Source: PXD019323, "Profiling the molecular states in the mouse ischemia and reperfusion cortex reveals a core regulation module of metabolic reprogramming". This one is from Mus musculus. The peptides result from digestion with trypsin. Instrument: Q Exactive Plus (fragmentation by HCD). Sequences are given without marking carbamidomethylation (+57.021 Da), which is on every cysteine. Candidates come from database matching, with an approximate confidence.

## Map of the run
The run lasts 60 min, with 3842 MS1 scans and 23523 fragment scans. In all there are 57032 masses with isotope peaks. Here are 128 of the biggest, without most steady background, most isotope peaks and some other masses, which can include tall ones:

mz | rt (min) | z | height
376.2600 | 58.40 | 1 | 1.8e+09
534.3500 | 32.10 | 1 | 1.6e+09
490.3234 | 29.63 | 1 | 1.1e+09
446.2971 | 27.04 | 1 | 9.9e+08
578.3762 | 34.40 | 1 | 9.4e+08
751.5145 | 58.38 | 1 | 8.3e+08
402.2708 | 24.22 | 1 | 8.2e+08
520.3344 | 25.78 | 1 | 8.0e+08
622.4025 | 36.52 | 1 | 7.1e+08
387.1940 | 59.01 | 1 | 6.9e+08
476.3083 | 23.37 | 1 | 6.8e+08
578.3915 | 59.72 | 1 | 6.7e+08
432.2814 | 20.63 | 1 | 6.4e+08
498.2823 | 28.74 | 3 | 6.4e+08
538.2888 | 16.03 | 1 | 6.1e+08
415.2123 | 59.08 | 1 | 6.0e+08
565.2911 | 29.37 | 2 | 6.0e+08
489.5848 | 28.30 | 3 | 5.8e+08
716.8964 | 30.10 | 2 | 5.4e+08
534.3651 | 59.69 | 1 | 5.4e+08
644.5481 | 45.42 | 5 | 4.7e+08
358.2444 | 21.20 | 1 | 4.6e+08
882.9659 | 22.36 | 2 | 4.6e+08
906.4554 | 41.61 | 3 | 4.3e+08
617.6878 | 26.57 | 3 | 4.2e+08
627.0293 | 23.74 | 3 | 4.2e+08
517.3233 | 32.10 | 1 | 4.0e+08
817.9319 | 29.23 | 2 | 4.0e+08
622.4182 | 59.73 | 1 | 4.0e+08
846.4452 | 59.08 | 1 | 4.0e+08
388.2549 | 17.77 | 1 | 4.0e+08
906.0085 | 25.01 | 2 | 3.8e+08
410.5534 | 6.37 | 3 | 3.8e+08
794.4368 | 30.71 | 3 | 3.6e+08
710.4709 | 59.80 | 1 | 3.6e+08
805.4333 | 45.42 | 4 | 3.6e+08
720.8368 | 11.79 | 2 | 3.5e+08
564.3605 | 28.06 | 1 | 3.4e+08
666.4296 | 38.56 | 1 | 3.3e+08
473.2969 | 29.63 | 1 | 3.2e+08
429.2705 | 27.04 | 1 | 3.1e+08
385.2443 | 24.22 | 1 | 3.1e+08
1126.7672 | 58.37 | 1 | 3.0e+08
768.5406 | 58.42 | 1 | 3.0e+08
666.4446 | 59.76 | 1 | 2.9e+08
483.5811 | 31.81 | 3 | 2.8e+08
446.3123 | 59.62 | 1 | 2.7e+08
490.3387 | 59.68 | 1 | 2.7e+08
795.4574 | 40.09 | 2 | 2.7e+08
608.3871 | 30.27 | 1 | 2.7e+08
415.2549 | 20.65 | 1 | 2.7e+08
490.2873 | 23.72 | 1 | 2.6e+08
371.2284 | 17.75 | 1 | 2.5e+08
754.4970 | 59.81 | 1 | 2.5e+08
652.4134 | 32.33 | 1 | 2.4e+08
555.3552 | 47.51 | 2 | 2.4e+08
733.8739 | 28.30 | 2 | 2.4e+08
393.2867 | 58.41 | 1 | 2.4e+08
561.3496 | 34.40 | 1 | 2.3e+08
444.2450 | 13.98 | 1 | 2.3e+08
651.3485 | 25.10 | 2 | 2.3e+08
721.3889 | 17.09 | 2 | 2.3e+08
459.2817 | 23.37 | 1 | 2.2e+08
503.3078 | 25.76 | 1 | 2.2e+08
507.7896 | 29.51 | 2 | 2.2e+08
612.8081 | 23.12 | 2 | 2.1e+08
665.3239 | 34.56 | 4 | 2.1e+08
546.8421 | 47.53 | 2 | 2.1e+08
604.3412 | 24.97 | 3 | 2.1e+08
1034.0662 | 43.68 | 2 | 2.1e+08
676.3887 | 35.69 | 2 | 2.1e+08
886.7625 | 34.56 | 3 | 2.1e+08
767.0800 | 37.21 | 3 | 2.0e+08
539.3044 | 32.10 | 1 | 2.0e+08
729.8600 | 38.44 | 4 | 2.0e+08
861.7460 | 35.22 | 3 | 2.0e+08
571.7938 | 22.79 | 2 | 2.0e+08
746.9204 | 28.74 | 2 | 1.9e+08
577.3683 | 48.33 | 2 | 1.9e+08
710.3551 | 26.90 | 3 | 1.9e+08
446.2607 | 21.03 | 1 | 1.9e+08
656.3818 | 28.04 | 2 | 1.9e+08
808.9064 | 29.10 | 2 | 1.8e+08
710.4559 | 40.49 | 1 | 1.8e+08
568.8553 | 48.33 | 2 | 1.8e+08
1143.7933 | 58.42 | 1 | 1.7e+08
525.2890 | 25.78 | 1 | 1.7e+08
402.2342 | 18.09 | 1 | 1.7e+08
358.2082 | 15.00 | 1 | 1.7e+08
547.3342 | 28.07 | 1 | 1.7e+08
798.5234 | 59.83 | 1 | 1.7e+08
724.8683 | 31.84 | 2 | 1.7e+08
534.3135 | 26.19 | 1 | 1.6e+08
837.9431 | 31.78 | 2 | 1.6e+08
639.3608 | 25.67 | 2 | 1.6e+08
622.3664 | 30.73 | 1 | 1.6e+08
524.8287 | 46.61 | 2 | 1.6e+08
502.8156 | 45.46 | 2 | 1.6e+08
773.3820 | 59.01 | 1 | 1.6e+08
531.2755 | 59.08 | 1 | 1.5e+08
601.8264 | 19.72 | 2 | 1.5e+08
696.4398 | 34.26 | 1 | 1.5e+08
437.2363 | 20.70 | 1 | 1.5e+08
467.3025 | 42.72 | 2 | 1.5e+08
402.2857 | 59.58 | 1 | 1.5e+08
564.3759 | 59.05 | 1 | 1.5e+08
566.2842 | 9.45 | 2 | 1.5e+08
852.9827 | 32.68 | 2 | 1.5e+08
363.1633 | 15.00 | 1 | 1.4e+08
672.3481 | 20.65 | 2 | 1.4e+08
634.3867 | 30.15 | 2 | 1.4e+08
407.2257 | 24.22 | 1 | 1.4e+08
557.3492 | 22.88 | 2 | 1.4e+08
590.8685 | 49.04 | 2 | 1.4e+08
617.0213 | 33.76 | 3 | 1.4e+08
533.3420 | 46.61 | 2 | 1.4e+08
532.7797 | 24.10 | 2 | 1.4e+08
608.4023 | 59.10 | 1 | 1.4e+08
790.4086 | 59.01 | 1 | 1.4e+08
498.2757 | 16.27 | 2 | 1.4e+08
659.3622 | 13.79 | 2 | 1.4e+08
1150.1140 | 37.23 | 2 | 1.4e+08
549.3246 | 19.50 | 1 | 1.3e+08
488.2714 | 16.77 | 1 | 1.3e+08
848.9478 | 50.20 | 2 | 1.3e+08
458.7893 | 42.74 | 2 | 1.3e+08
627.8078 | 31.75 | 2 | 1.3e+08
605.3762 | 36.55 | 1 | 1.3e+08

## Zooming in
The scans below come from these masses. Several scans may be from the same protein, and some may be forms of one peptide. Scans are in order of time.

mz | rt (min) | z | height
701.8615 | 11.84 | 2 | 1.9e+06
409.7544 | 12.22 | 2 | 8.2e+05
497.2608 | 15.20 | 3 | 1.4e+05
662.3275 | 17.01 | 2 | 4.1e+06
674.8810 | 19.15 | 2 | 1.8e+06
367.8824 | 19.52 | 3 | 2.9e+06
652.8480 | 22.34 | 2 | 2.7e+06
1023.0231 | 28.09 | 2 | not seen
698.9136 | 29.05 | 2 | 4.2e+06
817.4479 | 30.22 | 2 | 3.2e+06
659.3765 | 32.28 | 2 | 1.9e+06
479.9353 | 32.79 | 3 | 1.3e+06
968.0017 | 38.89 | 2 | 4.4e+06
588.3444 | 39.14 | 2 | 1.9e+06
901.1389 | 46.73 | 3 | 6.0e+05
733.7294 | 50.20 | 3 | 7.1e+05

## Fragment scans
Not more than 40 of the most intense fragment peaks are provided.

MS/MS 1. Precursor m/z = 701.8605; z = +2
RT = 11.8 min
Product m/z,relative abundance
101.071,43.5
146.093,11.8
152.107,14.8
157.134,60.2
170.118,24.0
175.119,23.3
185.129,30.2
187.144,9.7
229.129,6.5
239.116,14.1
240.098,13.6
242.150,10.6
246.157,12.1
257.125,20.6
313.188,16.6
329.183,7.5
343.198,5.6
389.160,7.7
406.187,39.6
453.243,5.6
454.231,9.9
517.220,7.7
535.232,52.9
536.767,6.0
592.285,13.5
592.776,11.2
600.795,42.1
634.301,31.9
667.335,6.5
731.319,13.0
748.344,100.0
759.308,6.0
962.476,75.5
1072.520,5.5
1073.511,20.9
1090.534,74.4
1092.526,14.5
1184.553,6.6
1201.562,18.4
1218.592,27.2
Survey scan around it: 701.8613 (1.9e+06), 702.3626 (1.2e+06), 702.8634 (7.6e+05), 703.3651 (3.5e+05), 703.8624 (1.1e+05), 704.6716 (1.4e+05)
Fragment matches: imm Q at 101.071, a2 at 157.134, y1 at 175.119, b2 at 185.129, y2-NH3 at 229.129, LQ internal at 242.150, y2 at 246.157, QQ internal at 257.125, b3 at 313.188, K[+86.0368]N internal at 329.183, QK[+86.0368] internal at 343.198, y3-NH3 at 389.160, y3 at 406.187, y4-H2O at 517.220, y4 at 535.232, y8-H2O 2+ at 536.767, y9-H2O 2+ at 600.795, y5 at 634.301, y6-NH3 at 731.319, y6 at 748.344, y7 at 962.476, y8-H2O at 1072.520, y8-NH3 at 1073.511, y8 at 1090.534, y9-NH3 at 1201.562, y9 at 1218.592
Best hit: ALQQK[+86.0368]NVECAR
P(correct): 90%
Source protein: Charged multivesicular body protein 1a (Chmp1a, Q921W0)

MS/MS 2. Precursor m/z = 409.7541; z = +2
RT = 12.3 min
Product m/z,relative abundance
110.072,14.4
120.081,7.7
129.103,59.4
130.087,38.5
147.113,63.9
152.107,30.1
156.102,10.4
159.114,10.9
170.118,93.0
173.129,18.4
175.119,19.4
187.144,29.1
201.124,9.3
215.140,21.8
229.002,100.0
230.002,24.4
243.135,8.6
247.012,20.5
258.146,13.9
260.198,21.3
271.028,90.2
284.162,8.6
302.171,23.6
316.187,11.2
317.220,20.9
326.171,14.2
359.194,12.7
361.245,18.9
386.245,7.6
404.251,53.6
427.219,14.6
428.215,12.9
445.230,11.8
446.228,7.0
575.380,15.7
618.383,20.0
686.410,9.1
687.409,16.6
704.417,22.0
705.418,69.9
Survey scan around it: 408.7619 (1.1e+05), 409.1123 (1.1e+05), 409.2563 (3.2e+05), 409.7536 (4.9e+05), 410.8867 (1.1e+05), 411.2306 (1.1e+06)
Fragment matches: y1-H2O at 129.103, y1-NH3 at 130.087, y1 at 147.113, a2 at 173.129, b2 at 201.124, b4-NH3 2+ at 243.135, SGL internal at 258.146, y2 at 260.198, y3 at 317.220, K[+86.0368]SG internal at 359.194, y4-H2O at 386.245, y4 at 404.251, SK[+86.0368]SG internal at 446.228, y5 at 618.383, y6-H2O at 687.409, y6 at 705.418
Best hit: LSK[+86.0368]SGLK
P(correct): 90%
Source protein: Muscular LMNA-interacting protein (Mlip, Q5FW52) (or a close relative)

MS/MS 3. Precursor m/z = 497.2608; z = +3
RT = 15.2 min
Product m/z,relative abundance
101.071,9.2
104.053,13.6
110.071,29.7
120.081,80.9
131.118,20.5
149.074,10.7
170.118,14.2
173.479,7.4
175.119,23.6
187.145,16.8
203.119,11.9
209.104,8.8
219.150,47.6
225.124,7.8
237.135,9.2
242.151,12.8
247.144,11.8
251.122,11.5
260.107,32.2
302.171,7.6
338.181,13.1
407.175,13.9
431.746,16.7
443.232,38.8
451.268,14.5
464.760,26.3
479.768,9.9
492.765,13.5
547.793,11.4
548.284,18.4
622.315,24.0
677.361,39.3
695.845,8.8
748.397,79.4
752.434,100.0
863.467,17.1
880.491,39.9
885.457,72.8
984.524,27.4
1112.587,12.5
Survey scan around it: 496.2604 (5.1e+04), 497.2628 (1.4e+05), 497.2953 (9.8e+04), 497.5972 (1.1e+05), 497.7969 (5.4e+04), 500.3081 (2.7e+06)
Fragment matches: imm Q at 101.071, imm M at 104.053, imm H at 110.071, imm F at 120.081, y1 at 175.119, HA internal at 209.104, a2 at 219.150, VH internal at 237.135, b2 at 247.144, MQ internal at 260.107, SK[+86.0368] internal at 302.171, FMQ internal at 407.175, y7 2+ at 443.232, y8 2+ at 492.765, y9-H2O 2+ at 547.793, y9-NH3 2+ at 548.284, y10 2+ at 622.315, y5 at 677.361, y11 2+ at 695.845, y6 at 748.397, y7 at 885.457, y8 at 984.524, y9 at 1112.587
Best hit: VFMQVHASK[+86.0368]SNR
P(correct): 80%
Competing matches: something else (confidence 20%)
Source protein: Mitochondrial adenyl nucleotide antiporter SLC25A23 (Slc25a23, Q6GQS1), if the peptide is right

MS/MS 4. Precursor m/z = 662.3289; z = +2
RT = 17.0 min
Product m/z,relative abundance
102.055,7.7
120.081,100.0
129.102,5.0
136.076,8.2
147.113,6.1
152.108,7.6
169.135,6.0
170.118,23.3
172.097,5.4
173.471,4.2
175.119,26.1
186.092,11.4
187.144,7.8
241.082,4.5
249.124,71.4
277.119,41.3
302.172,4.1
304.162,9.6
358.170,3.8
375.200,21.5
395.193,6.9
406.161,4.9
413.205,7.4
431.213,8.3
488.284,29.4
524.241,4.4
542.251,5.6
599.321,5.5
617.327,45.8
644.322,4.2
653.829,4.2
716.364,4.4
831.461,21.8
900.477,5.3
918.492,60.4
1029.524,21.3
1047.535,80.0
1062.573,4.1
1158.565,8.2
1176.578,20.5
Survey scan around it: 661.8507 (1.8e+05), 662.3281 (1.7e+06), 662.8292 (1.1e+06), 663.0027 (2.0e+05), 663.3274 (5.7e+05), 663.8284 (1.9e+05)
Fragment matches: imm E at 102.055, imm F at 120.081, y1 at 175.119, a2 at 249.124, b2 at 277.119, SK[+86.0368] internal at 302.172, y2 at 304.162, y3-NH3 at 358.170, y3 at 375.200, b3 at 406.161, ESK[+86.0368]-H2O internal at 413.205, ESK[+86.0368] internal at 431.213, y4 at 488.284, y5-H2O at 599.321, y5 at 617.327, y6 at 831.461, y7-H2O at 900.477, y7 at 918.492, y8-H2O at 1029.524, y8 at 1047.535, y9-H2O at 1158.565, y9 at 1176.578
Best hit: FEESK[+86.0368]ELAER
P(correct): 90%
Source protein: Endophilin-A3 (Sh3gl3, Q62421)

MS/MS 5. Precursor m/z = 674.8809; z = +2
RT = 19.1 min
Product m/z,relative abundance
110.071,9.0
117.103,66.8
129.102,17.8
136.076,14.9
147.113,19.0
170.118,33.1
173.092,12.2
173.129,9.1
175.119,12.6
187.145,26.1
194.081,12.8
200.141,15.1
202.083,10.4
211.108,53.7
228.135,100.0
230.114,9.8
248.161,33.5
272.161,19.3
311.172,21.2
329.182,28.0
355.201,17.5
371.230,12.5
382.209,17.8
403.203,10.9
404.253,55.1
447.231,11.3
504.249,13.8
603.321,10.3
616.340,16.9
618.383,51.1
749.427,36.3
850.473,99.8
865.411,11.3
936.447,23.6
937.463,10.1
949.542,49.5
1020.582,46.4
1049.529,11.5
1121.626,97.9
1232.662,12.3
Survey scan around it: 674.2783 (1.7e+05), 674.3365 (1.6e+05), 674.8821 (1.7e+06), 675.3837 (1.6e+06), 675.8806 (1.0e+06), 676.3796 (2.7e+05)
Fragment matches: y1-H2O at 129.102, y1 at 147.113, TA internal at 173.092, a2 at 200.141, b2-NH3 at 211.108, b2 at 228.135, QT internal at 230.114, y2 at 248.161, K[+86.0368]G internal at 272.161, b3-H2O at 311.172, b3 at 329.182, K[+86.0368]GV internal at 371.230, b4-H2O at 382.209, MK[+86.0368]G internal at 403.203, y4 at 404.253, TMK[+86.0368] internal at 447.231, TMK[+86.0368]G internal at 504.249, y11-H2O 2+ at 616.340, y5 at 618.383, y6 at 749.427, y7 at 850.473, y8 at 949.542, y9 at 1020.582, y10 at 1121.626, y11-NH3 at 1232.662
Best hit: VQTAVTMK[+86.0368]GVTK
P(correct): 90%
Source protein: Charged multivesicular body protein 1a (Chmp1a, Q921W0)

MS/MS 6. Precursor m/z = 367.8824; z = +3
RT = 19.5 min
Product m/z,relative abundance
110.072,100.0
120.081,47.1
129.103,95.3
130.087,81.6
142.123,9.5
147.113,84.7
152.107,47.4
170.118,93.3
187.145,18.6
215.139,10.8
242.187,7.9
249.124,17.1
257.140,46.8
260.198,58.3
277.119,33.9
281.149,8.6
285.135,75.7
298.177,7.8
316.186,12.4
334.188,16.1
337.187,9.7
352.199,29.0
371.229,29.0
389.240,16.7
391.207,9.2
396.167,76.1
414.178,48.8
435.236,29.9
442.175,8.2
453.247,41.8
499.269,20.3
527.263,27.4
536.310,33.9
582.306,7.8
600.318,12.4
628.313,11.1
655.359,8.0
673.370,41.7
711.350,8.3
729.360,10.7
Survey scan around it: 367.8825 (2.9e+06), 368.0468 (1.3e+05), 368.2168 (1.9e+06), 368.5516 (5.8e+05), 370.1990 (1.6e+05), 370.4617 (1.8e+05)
Fragment matches: imm H at 110.072, imm F at 120.081, y1-H2O at 129.103, y1-NH3 at 130.087, y1 at 147.113, a2 at 187.145, b2 at 215.139, y2-H2O at 242.187, y2 at 260.198, y5 2+ at 337.187, y3-H2O at 371.229, y3 at 389.240, HFE-H2O internal at 396.167, HFE internal at 414.178, TK[+86.0368]H-H2O internal at 435.236, TK[+86.0368]H internal at 453.247, K[+86.0368]HF internal at 499.269, HFEL internal at 527.263, y4 at 536.310, TK[+86.0368]HF internal at 600.318, K[+86.0368]HFE internal at 628.313, y5-H2O at 655.359, y5 at 673.370
Best hit: ITK[+86.0368]HFELK
P(correct): 85%
Competing matches: something else (confidence 15%)
Source protein: GTP:AMP phosphotransferase AK3, mitochondrial (Ak3, Q9WTP7)

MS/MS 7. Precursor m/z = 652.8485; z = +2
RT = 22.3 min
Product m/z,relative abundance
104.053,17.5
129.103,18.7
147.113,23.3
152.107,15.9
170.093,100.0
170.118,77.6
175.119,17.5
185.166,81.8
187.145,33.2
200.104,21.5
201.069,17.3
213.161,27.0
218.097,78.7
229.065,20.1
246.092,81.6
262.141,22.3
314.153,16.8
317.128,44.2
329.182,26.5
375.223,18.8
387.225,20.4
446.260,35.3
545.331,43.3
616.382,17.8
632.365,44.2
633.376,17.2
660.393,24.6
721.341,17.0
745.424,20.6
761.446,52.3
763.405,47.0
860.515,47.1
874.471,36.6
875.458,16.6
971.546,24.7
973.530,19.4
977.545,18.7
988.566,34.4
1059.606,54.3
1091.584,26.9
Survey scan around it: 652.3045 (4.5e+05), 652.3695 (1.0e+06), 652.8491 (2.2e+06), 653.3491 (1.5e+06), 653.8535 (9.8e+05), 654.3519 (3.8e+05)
Fragment matches: imm M at 104.053, y1-H2O at 129.103, y1 at 147.113, AQ internal at 200.104, a2 at 218.097, b2-NH3 at 229.065, b2 at 246.092, y2 at 262.141, b3 at 317.128, QVT internal at 329.182, y3 at 375.223, TK[+86.0368]A internal at 387.225, y4 at 446.260, y5 at 660.393, y6 at 761.446, y7 at 860.515, y8-NH3 at 971.546, y8 at 988.566, y9 at 1059.606
Best hit: NMAQVTK[+86.0368]ALDK
P(correct): 90%
Source protein: Charged multivesicular body protein 1a (Chmp1a, Q921W0)

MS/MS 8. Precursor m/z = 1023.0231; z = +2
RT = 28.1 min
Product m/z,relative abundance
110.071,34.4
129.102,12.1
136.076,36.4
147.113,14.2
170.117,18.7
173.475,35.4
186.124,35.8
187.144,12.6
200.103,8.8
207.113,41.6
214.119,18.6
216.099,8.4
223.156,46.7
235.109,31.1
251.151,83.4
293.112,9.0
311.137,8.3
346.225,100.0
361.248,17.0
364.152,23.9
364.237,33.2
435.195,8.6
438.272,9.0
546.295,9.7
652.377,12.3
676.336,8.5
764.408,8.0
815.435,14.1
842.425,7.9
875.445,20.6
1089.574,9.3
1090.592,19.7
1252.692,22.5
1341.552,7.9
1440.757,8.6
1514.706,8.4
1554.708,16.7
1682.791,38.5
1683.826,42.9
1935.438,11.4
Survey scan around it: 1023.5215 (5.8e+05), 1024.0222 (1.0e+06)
Fragment matches: y1-H2O at 129.102, imm Y at 136.076, y1 at 147.113, a2 at 207.113, b2 at 235.109, y2 at 361.248, b3 at 364.152, b4 at 435.195, PVLQ internal at 438.272, y4 at 652.377, y5 at 815.435, y9 at 1252.692
Best hit: AYEAQTEPVLQYYQK[+86.0368]K
P(correct): 85%
Competing matches: something else (confidence 15%)
Source protein: GTP:AMP phosphotransferase AK3, mitochondrial (Ak3, Q9WTP7)

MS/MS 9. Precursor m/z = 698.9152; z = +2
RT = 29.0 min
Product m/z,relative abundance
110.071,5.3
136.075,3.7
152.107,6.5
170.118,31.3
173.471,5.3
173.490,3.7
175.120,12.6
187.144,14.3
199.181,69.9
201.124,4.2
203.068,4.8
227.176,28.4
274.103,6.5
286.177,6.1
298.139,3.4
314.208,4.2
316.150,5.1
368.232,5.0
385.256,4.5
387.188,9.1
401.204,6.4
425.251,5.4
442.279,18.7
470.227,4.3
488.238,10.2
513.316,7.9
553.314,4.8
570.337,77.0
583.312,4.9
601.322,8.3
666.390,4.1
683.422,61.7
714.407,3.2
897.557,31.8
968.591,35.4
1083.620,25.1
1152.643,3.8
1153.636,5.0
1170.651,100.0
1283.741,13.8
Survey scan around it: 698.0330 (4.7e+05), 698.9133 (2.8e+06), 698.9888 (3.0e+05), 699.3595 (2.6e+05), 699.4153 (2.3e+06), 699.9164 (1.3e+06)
Fragment matches: y1 at 175.120, a2 at 199.181, LS internal at 201.124, SD internal at 203.068, b2 at 227.176, SDA internal at 274.103, AK[+86.0368] internal at 286.177, LSD-H2O internal at 298.139, b3 at 314.208, LSD internal at 316.150, y3-NH3 at 368.232, y3 at 385.256, LSDA internal at 387.188, DAK[+86.0368] internal at 401.204, y4-NH3 at 425.251, y4 at 442.279, SDAK[+86.0368] internal at 488.238, y5 at 513.316, y6-NH3 at 553.314, y6 at 570.337, y7-NH3 at 666.390, y7 at 683.422, b6 at 714.407, y8 at 897.557, y9 at 968.591, y10 at 1083.620, y11-H2O at 1152.643, y11-NH3 at 1153.636, y11 at 1170.651, y12 at 1283.741
Best hit: ILSDAK[+86.0368]LGAGPLR
P(correct): 90%
Source protein: P2Y purinoceptor 12 (P2ry12, Q9CPV9)

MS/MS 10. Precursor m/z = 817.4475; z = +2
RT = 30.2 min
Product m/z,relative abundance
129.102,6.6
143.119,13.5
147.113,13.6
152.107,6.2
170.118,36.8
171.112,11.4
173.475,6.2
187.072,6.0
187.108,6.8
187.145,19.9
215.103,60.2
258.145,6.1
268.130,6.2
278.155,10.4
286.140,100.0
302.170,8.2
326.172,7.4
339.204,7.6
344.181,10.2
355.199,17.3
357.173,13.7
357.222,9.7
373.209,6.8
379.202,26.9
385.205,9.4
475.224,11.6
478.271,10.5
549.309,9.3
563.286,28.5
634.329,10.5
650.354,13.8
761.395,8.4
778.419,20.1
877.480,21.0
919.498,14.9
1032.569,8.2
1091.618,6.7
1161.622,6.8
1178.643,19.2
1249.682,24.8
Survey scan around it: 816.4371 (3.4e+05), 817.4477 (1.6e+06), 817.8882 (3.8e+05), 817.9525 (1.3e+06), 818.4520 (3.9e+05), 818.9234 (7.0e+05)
Fragment matches: y1-H2O at 129.102, AV-CO internal at 143.119, y1 at 147.113, AV internal at 171.112, DA internal at 187.072, a2 at 187.108, b2 at 215.103, a3 at 258.145, b3-H2O at 268.130, y2 at 278.155, b3 at 286.140, SK[+86.0368] internal at 302.170, ASK[+86.0368]-H2O internal at 355.199, ASK[+86.0368] internal at 373.209, y3 at 379.202, b4 at 385.205, y4 at 478.271, y5 at 549.309, y6 at 650.354, y7-NH3 at 761.395, y7 at 778.419, y8 at 877.480, y9 at 1091.618, y10-NH3 at 1161.622, y10 at 1178.643, y11 at 1249.682
Best hit: VDAVASK[+86.0368]VQTAVTMK
P(correct): 90%
Source protein: Charged multivesicular body protein 1a (Chmp1a, Q921W0)

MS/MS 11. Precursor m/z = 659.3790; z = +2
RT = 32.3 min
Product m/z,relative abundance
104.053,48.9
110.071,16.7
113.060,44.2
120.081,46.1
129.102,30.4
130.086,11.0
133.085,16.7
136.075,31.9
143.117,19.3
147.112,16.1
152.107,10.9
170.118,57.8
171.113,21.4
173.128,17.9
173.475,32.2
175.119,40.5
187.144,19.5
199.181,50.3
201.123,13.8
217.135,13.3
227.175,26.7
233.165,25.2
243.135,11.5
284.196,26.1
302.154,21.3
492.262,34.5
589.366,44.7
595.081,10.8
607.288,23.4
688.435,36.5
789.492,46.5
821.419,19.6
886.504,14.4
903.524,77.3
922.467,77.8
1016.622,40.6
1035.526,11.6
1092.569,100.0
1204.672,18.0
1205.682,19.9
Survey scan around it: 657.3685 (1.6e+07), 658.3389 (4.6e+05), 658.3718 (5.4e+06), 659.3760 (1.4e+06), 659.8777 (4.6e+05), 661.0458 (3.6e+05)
Fragment matches: imm M at 104.053, a2 at 143.117, b2 at 171.113, y1 at 175.119, b3 at 302.154, y4 at 589.366, y5 at 688.435, y7-NH3 at 886.504, y7 at 903.524, y10 at 1204.672, y10 isotope at 1205.682
Best hit: LGMLNTVSK[+86.0368]LR
P(correct): 90%
Source protein: Endophilin-A3 (Sh3gl3, Q62421)

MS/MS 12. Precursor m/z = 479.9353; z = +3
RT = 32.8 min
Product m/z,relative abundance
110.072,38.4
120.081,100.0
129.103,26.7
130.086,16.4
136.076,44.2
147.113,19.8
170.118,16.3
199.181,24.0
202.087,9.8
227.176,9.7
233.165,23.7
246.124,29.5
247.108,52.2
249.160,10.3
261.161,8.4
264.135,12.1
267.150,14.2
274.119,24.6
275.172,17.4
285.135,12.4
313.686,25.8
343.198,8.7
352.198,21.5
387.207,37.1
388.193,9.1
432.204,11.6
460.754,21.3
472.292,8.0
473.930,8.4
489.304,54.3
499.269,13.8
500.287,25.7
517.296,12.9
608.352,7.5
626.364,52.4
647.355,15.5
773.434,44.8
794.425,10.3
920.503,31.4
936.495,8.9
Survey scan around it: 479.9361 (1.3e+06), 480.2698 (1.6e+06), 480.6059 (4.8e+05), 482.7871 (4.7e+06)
Fragment matches: imm H at 110.072, imm F at 120.081, y1-H2O at 129.103, y1-NH3 at 130.086, imm Y at 136.076, y1 at 147.113, LL-CO internal at 199.181, LL internal at 227.176, LF-CO internal at 233.165, LF internal at 261.161, a2 at 264.135, b2-H2O at 274.119, y3 at 275.172, FH internal at 285.135, y5 2+ at 313.686, K[+86.0368]GA internal at 343.198, HK[+86.0368] internal at 352.198, b3-H2O at 387.207, FFH internal at 432.204, y7 2+ at 460.754, precursor-H2O 3+ at 473.930, y4 at 489.304, FHK[+86.0368] internal at 499.269, b4-H2O at 500.287, y8 2+ at 517.296, y5 at 626.364, b5-H2O at 647.355, y6 at 773.434, b6-H2O at 794.425, y7 at 920.503
Best hit: QYLLFFHK[+86.0368]GAK
P(correct): 90%
Source protein: Calcium uniporter protein, mitochondrial (Mcu, Q3UMR5)

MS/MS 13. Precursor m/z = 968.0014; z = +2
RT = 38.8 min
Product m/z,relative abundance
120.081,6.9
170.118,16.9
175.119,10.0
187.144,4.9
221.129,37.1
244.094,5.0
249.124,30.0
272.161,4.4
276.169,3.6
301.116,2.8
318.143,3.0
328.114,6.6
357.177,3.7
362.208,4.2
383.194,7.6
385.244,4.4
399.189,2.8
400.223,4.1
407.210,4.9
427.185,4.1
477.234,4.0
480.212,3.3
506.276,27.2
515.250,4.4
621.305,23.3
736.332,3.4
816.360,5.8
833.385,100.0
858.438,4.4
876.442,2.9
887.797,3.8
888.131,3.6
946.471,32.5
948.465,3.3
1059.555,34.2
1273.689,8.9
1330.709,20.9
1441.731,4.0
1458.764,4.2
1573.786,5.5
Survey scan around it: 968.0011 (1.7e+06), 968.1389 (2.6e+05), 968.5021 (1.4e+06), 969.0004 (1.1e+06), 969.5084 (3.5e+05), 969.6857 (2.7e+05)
Fragment matches: imm F at 120.081, y1 at 175.119, a2 at 221.129, DQ internal at 244.094, b2 at 249.124, GK[+86.0368] internal at 272.161, y2 at 276.169, DQG internal at 301.116, PDD internal at 328.114, IDQ internal at 357.177, b3 at 362.208, GK[+86.0368]L internal at 385.244, QGK[+86.0368] internal at 400.223, y3 at 407.210, PDDV internal at 427.185, b4 at 477.234, y4 at 506.276, DQGK[+86.0368] internal at 515.250, y5 at 621.305, y6 at 736.332, y7-NH3 at 816.360, y7 at 833.385, b7-H2O at 858.438, b7 at 876.442, y8 at 946.471, y9 at 1059.555, y10 at 1273.689, y11 at 1330.709, y12-NH3 at 1441.731, y12 at 1458.764, y13 at 1573.786
Best hit: TFIDQGK[+86.0368]LIPDDVMTR
P(correct): 90%
Source protein: GTP:AMP phosphotransferase AK3, mitochondrial (Ak3, Q9WTP7)

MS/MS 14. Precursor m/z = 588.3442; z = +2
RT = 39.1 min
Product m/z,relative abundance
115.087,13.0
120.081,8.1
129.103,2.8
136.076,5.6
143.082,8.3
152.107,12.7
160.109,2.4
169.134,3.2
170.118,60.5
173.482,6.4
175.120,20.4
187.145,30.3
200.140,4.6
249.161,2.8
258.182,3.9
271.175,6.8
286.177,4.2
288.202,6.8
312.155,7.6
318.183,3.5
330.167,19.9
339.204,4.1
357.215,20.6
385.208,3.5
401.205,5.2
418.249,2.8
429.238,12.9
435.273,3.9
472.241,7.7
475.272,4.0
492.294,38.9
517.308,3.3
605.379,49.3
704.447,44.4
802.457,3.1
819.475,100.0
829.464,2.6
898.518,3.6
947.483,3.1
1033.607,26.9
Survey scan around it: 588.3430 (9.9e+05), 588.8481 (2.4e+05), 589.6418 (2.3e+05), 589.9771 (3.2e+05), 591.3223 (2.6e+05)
Fragment matches: a2 at 115.087, imm F at 120.081, b2 at 143.082, y1 at 175.120, AK[+86.0368]-CO internal at 258.182, y2-NH3 at 271.175, AK[+86.0368] internal at 286.177, y2 at 288.202, LGF internal at 318.183, K[+86.0368]D internal at 330.167, b3-H2O at 339.204, b3 at 357.215, DVLG internal at 385.208, AK[+86.0368]D internal at 401.205, y3-NH3 at 418.249, K[+86.0368]DV internal at 429.238, y3 at 435.273, b4 at 472.241, y4-NH3 at 475.272, y4 at 492.294, y8 2+ at 517.308, y5 at 605.379, y6 at 704.447, y7 at 819.475, y8 at 1033.607
Best hit: AAK[+86.0368]DVLGFLR
P(correct): 90%
Source protein: Voltage-gated potassium channel KCNC1 (Kcnc1, P15388) (or a close relative)

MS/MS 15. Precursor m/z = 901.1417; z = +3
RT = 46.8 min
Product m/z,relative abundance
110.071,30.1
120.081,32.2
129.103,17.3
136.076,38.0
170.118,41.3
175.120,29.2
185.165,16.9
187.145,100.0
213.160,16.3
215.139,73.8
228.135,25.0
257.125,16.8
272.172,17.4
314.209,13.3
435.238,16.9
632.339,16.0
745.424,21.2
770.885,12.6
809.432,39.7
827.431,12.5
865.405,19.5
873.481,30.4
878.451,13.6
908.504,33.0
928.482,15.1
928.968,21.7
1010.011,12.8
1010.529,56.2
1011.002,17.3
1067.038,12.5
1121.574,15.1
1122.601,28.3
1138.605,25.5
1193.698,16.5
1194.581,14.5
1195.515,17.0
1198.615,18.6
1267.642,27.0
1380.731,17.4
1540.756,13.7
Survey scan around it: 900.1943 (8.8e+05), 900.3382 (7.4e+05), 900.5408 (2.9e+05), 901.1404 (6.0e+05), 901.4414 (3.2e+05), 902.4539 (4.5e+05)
Fragment matches: imm H at 110.071, imm Y at 136.076, y1 at 175.120, LV-CO internal at 185.165, a2 at 187.145, LV internal at 213.160, b2 at 215.139, VQ internal at 228.135, QQ internal at 257.125, b3 at 314.209, y4 at 632.339, y5 at 745.424, y11 2+ at 770.885, y12 2+ at 827.431, y6 at 873.481, y14 2+ at 928.482, y15 2+ at 1010.011, y7 at 1010.529, y8-NH3 at 1121.574, y8 at 1138.605, y9 at 1267.642, y10 at 1380.731, y11 at 1540.756
Best hit: TLVQQLYTTLCIEQHQLNK[+86.0368]ER
P(correct): 90%
Source protein: Calcium uniporter protein, mitochondrial (Mcu, Q3UMR5)

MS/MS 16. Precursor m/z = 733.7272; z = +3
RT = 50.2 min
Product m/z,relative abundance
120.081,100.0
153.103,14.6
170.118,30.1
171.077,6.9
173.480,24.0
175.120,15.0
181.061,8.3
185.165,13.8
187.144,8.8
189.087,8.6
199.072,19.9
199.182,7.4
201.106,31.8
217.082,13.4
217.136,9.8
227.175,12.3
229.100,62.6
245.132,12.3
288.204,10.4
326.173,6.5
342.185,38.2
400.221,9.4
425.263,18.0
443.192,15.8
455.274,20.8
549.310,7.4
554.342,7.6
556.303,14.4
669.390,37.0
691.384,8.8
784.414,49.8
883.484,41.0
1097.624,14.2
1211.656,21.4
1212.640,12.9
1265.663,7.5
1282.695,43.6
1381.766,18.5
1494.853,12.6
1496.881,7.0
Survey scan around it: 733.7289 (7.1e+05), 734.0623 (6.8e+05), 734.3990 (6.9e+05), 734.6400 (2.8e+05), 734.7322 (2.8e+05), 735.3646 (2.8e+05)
Fragment matches: imm F at 120.081, y1 at 175.120, a2 at 189.087, b2-H2O at 199.072, IL-CO internal at 199.182, PM-CO internal at 201.106, b2 at 217.082, MI-CO internal at 217.136, IL internal at 227.175, PM internal at 229.100, MI internal at 245.132, y2 at 288.204, PMI internal at 342.185, ANK[+86.0368] internal at 400.221, y3 at 425.263, b4-H2O at 443.192, y8 2+ at 549.310, PMILV internal at 554.342, y4 at 556.303, y5 at 669.390, y11 2+ at 691.384, y6 at 784.414, y7 at 883.484, y8 at 1097.624, y9 at 1211.656, y10-NH3 at 1265.663, y10 at 1282.695, y11 at 1381.766, y12 at 1494.853
Best hit: ESFPMILVANK[+86.0368]VDLMHLR
P(correct): 90%
Source protein: Ras-related protein M-Ras (Mras, O08989)

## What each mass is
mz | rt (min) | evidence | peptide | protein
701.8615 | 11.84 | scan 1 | ALQQK[+86.0368]NVECAR | Chmp1a
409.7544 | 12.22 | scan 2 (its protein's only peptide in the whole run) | LSK[+86.0368]SGLK | Mlip (or a close relative) (rests on one peptide)
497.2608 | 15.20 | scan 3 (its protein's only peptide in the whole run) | VFMQVHASK[+86.0368]SNR (uncertain) | Slc25a23, if the peptide is right (rests on one peptide)
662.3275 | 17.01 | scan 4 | FEESK[+86.0368]ELAER | Sh3gl3
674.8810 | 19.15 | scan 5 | VQTAVTMK[+86.0368]GVTK | Chmp1a
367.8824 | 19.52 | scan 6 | ITK[+86.0368]HFELK | Ak3
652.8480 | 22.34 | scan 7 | NMAQVTK[+86.0368]ALDK | Chmp1a
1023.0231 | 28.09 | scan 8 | AYEAQTEPVLQYYQK[+86.0368]K | Ak3
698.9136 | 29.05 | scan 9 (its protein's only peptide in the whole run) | ILSDAK[+86.0368]LGAGPLR | P2ry12 (rests on one peptide)
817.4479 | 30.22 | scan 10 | VDAVASK[+86.0368]VQTAVTMK | Chmp1a
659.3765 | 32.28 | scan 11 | LGMLNTVSK[+86.0368]LR | Sh3gl3
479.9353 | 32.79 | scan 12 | QYLLFFHK[+86.0368]GAK | Mcu
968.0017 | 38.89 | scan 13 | TFIDQGK[+86.0368]LIPDDVMTR | Ak3
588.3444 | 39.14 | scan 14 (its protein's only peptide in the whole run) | AAK[+86.0368]DVLGFLR | Kcnc1 (or a close relative) (rests on one peptide)
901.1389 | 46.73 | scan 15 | TLVQQLYTTLCIEQHQLNK[+86.0368]ER | Mcu
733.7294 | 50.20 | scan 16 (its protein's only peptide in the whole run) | ESFPMILVANK[+86.0368]VDLMHLR | Mras (rests on one peptide)

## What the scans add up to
- Scans 1, 5, 7 and 10: 4 peptides of Charged multivesicular body protein 1a (Chmp1a, Q921W0). These scans cover residues 36-46 and 69-98 of its 196 residues.
- Scans 4 and 11: 2 peptides of Endophilin-A3 (Sh3gl3, Q62421). These scans cover residues 68-78 and 190-199 of its 347 residues.
- Scans 6, 8 and 13: 3 peptides of GTP:AMP phosphotransferase AK3, mitochondrial (Ak3, Q9WTP7). These scans cover residues 27-34, 58-73 and 175-190 of its 227 residues.
- Scans 12 and 15: 2 peptides of Calcium uniporter protein, mitochondrial (Mcu, Q3UMR5). These scans cover residues 180-200 and 297-307 of its 350 residues.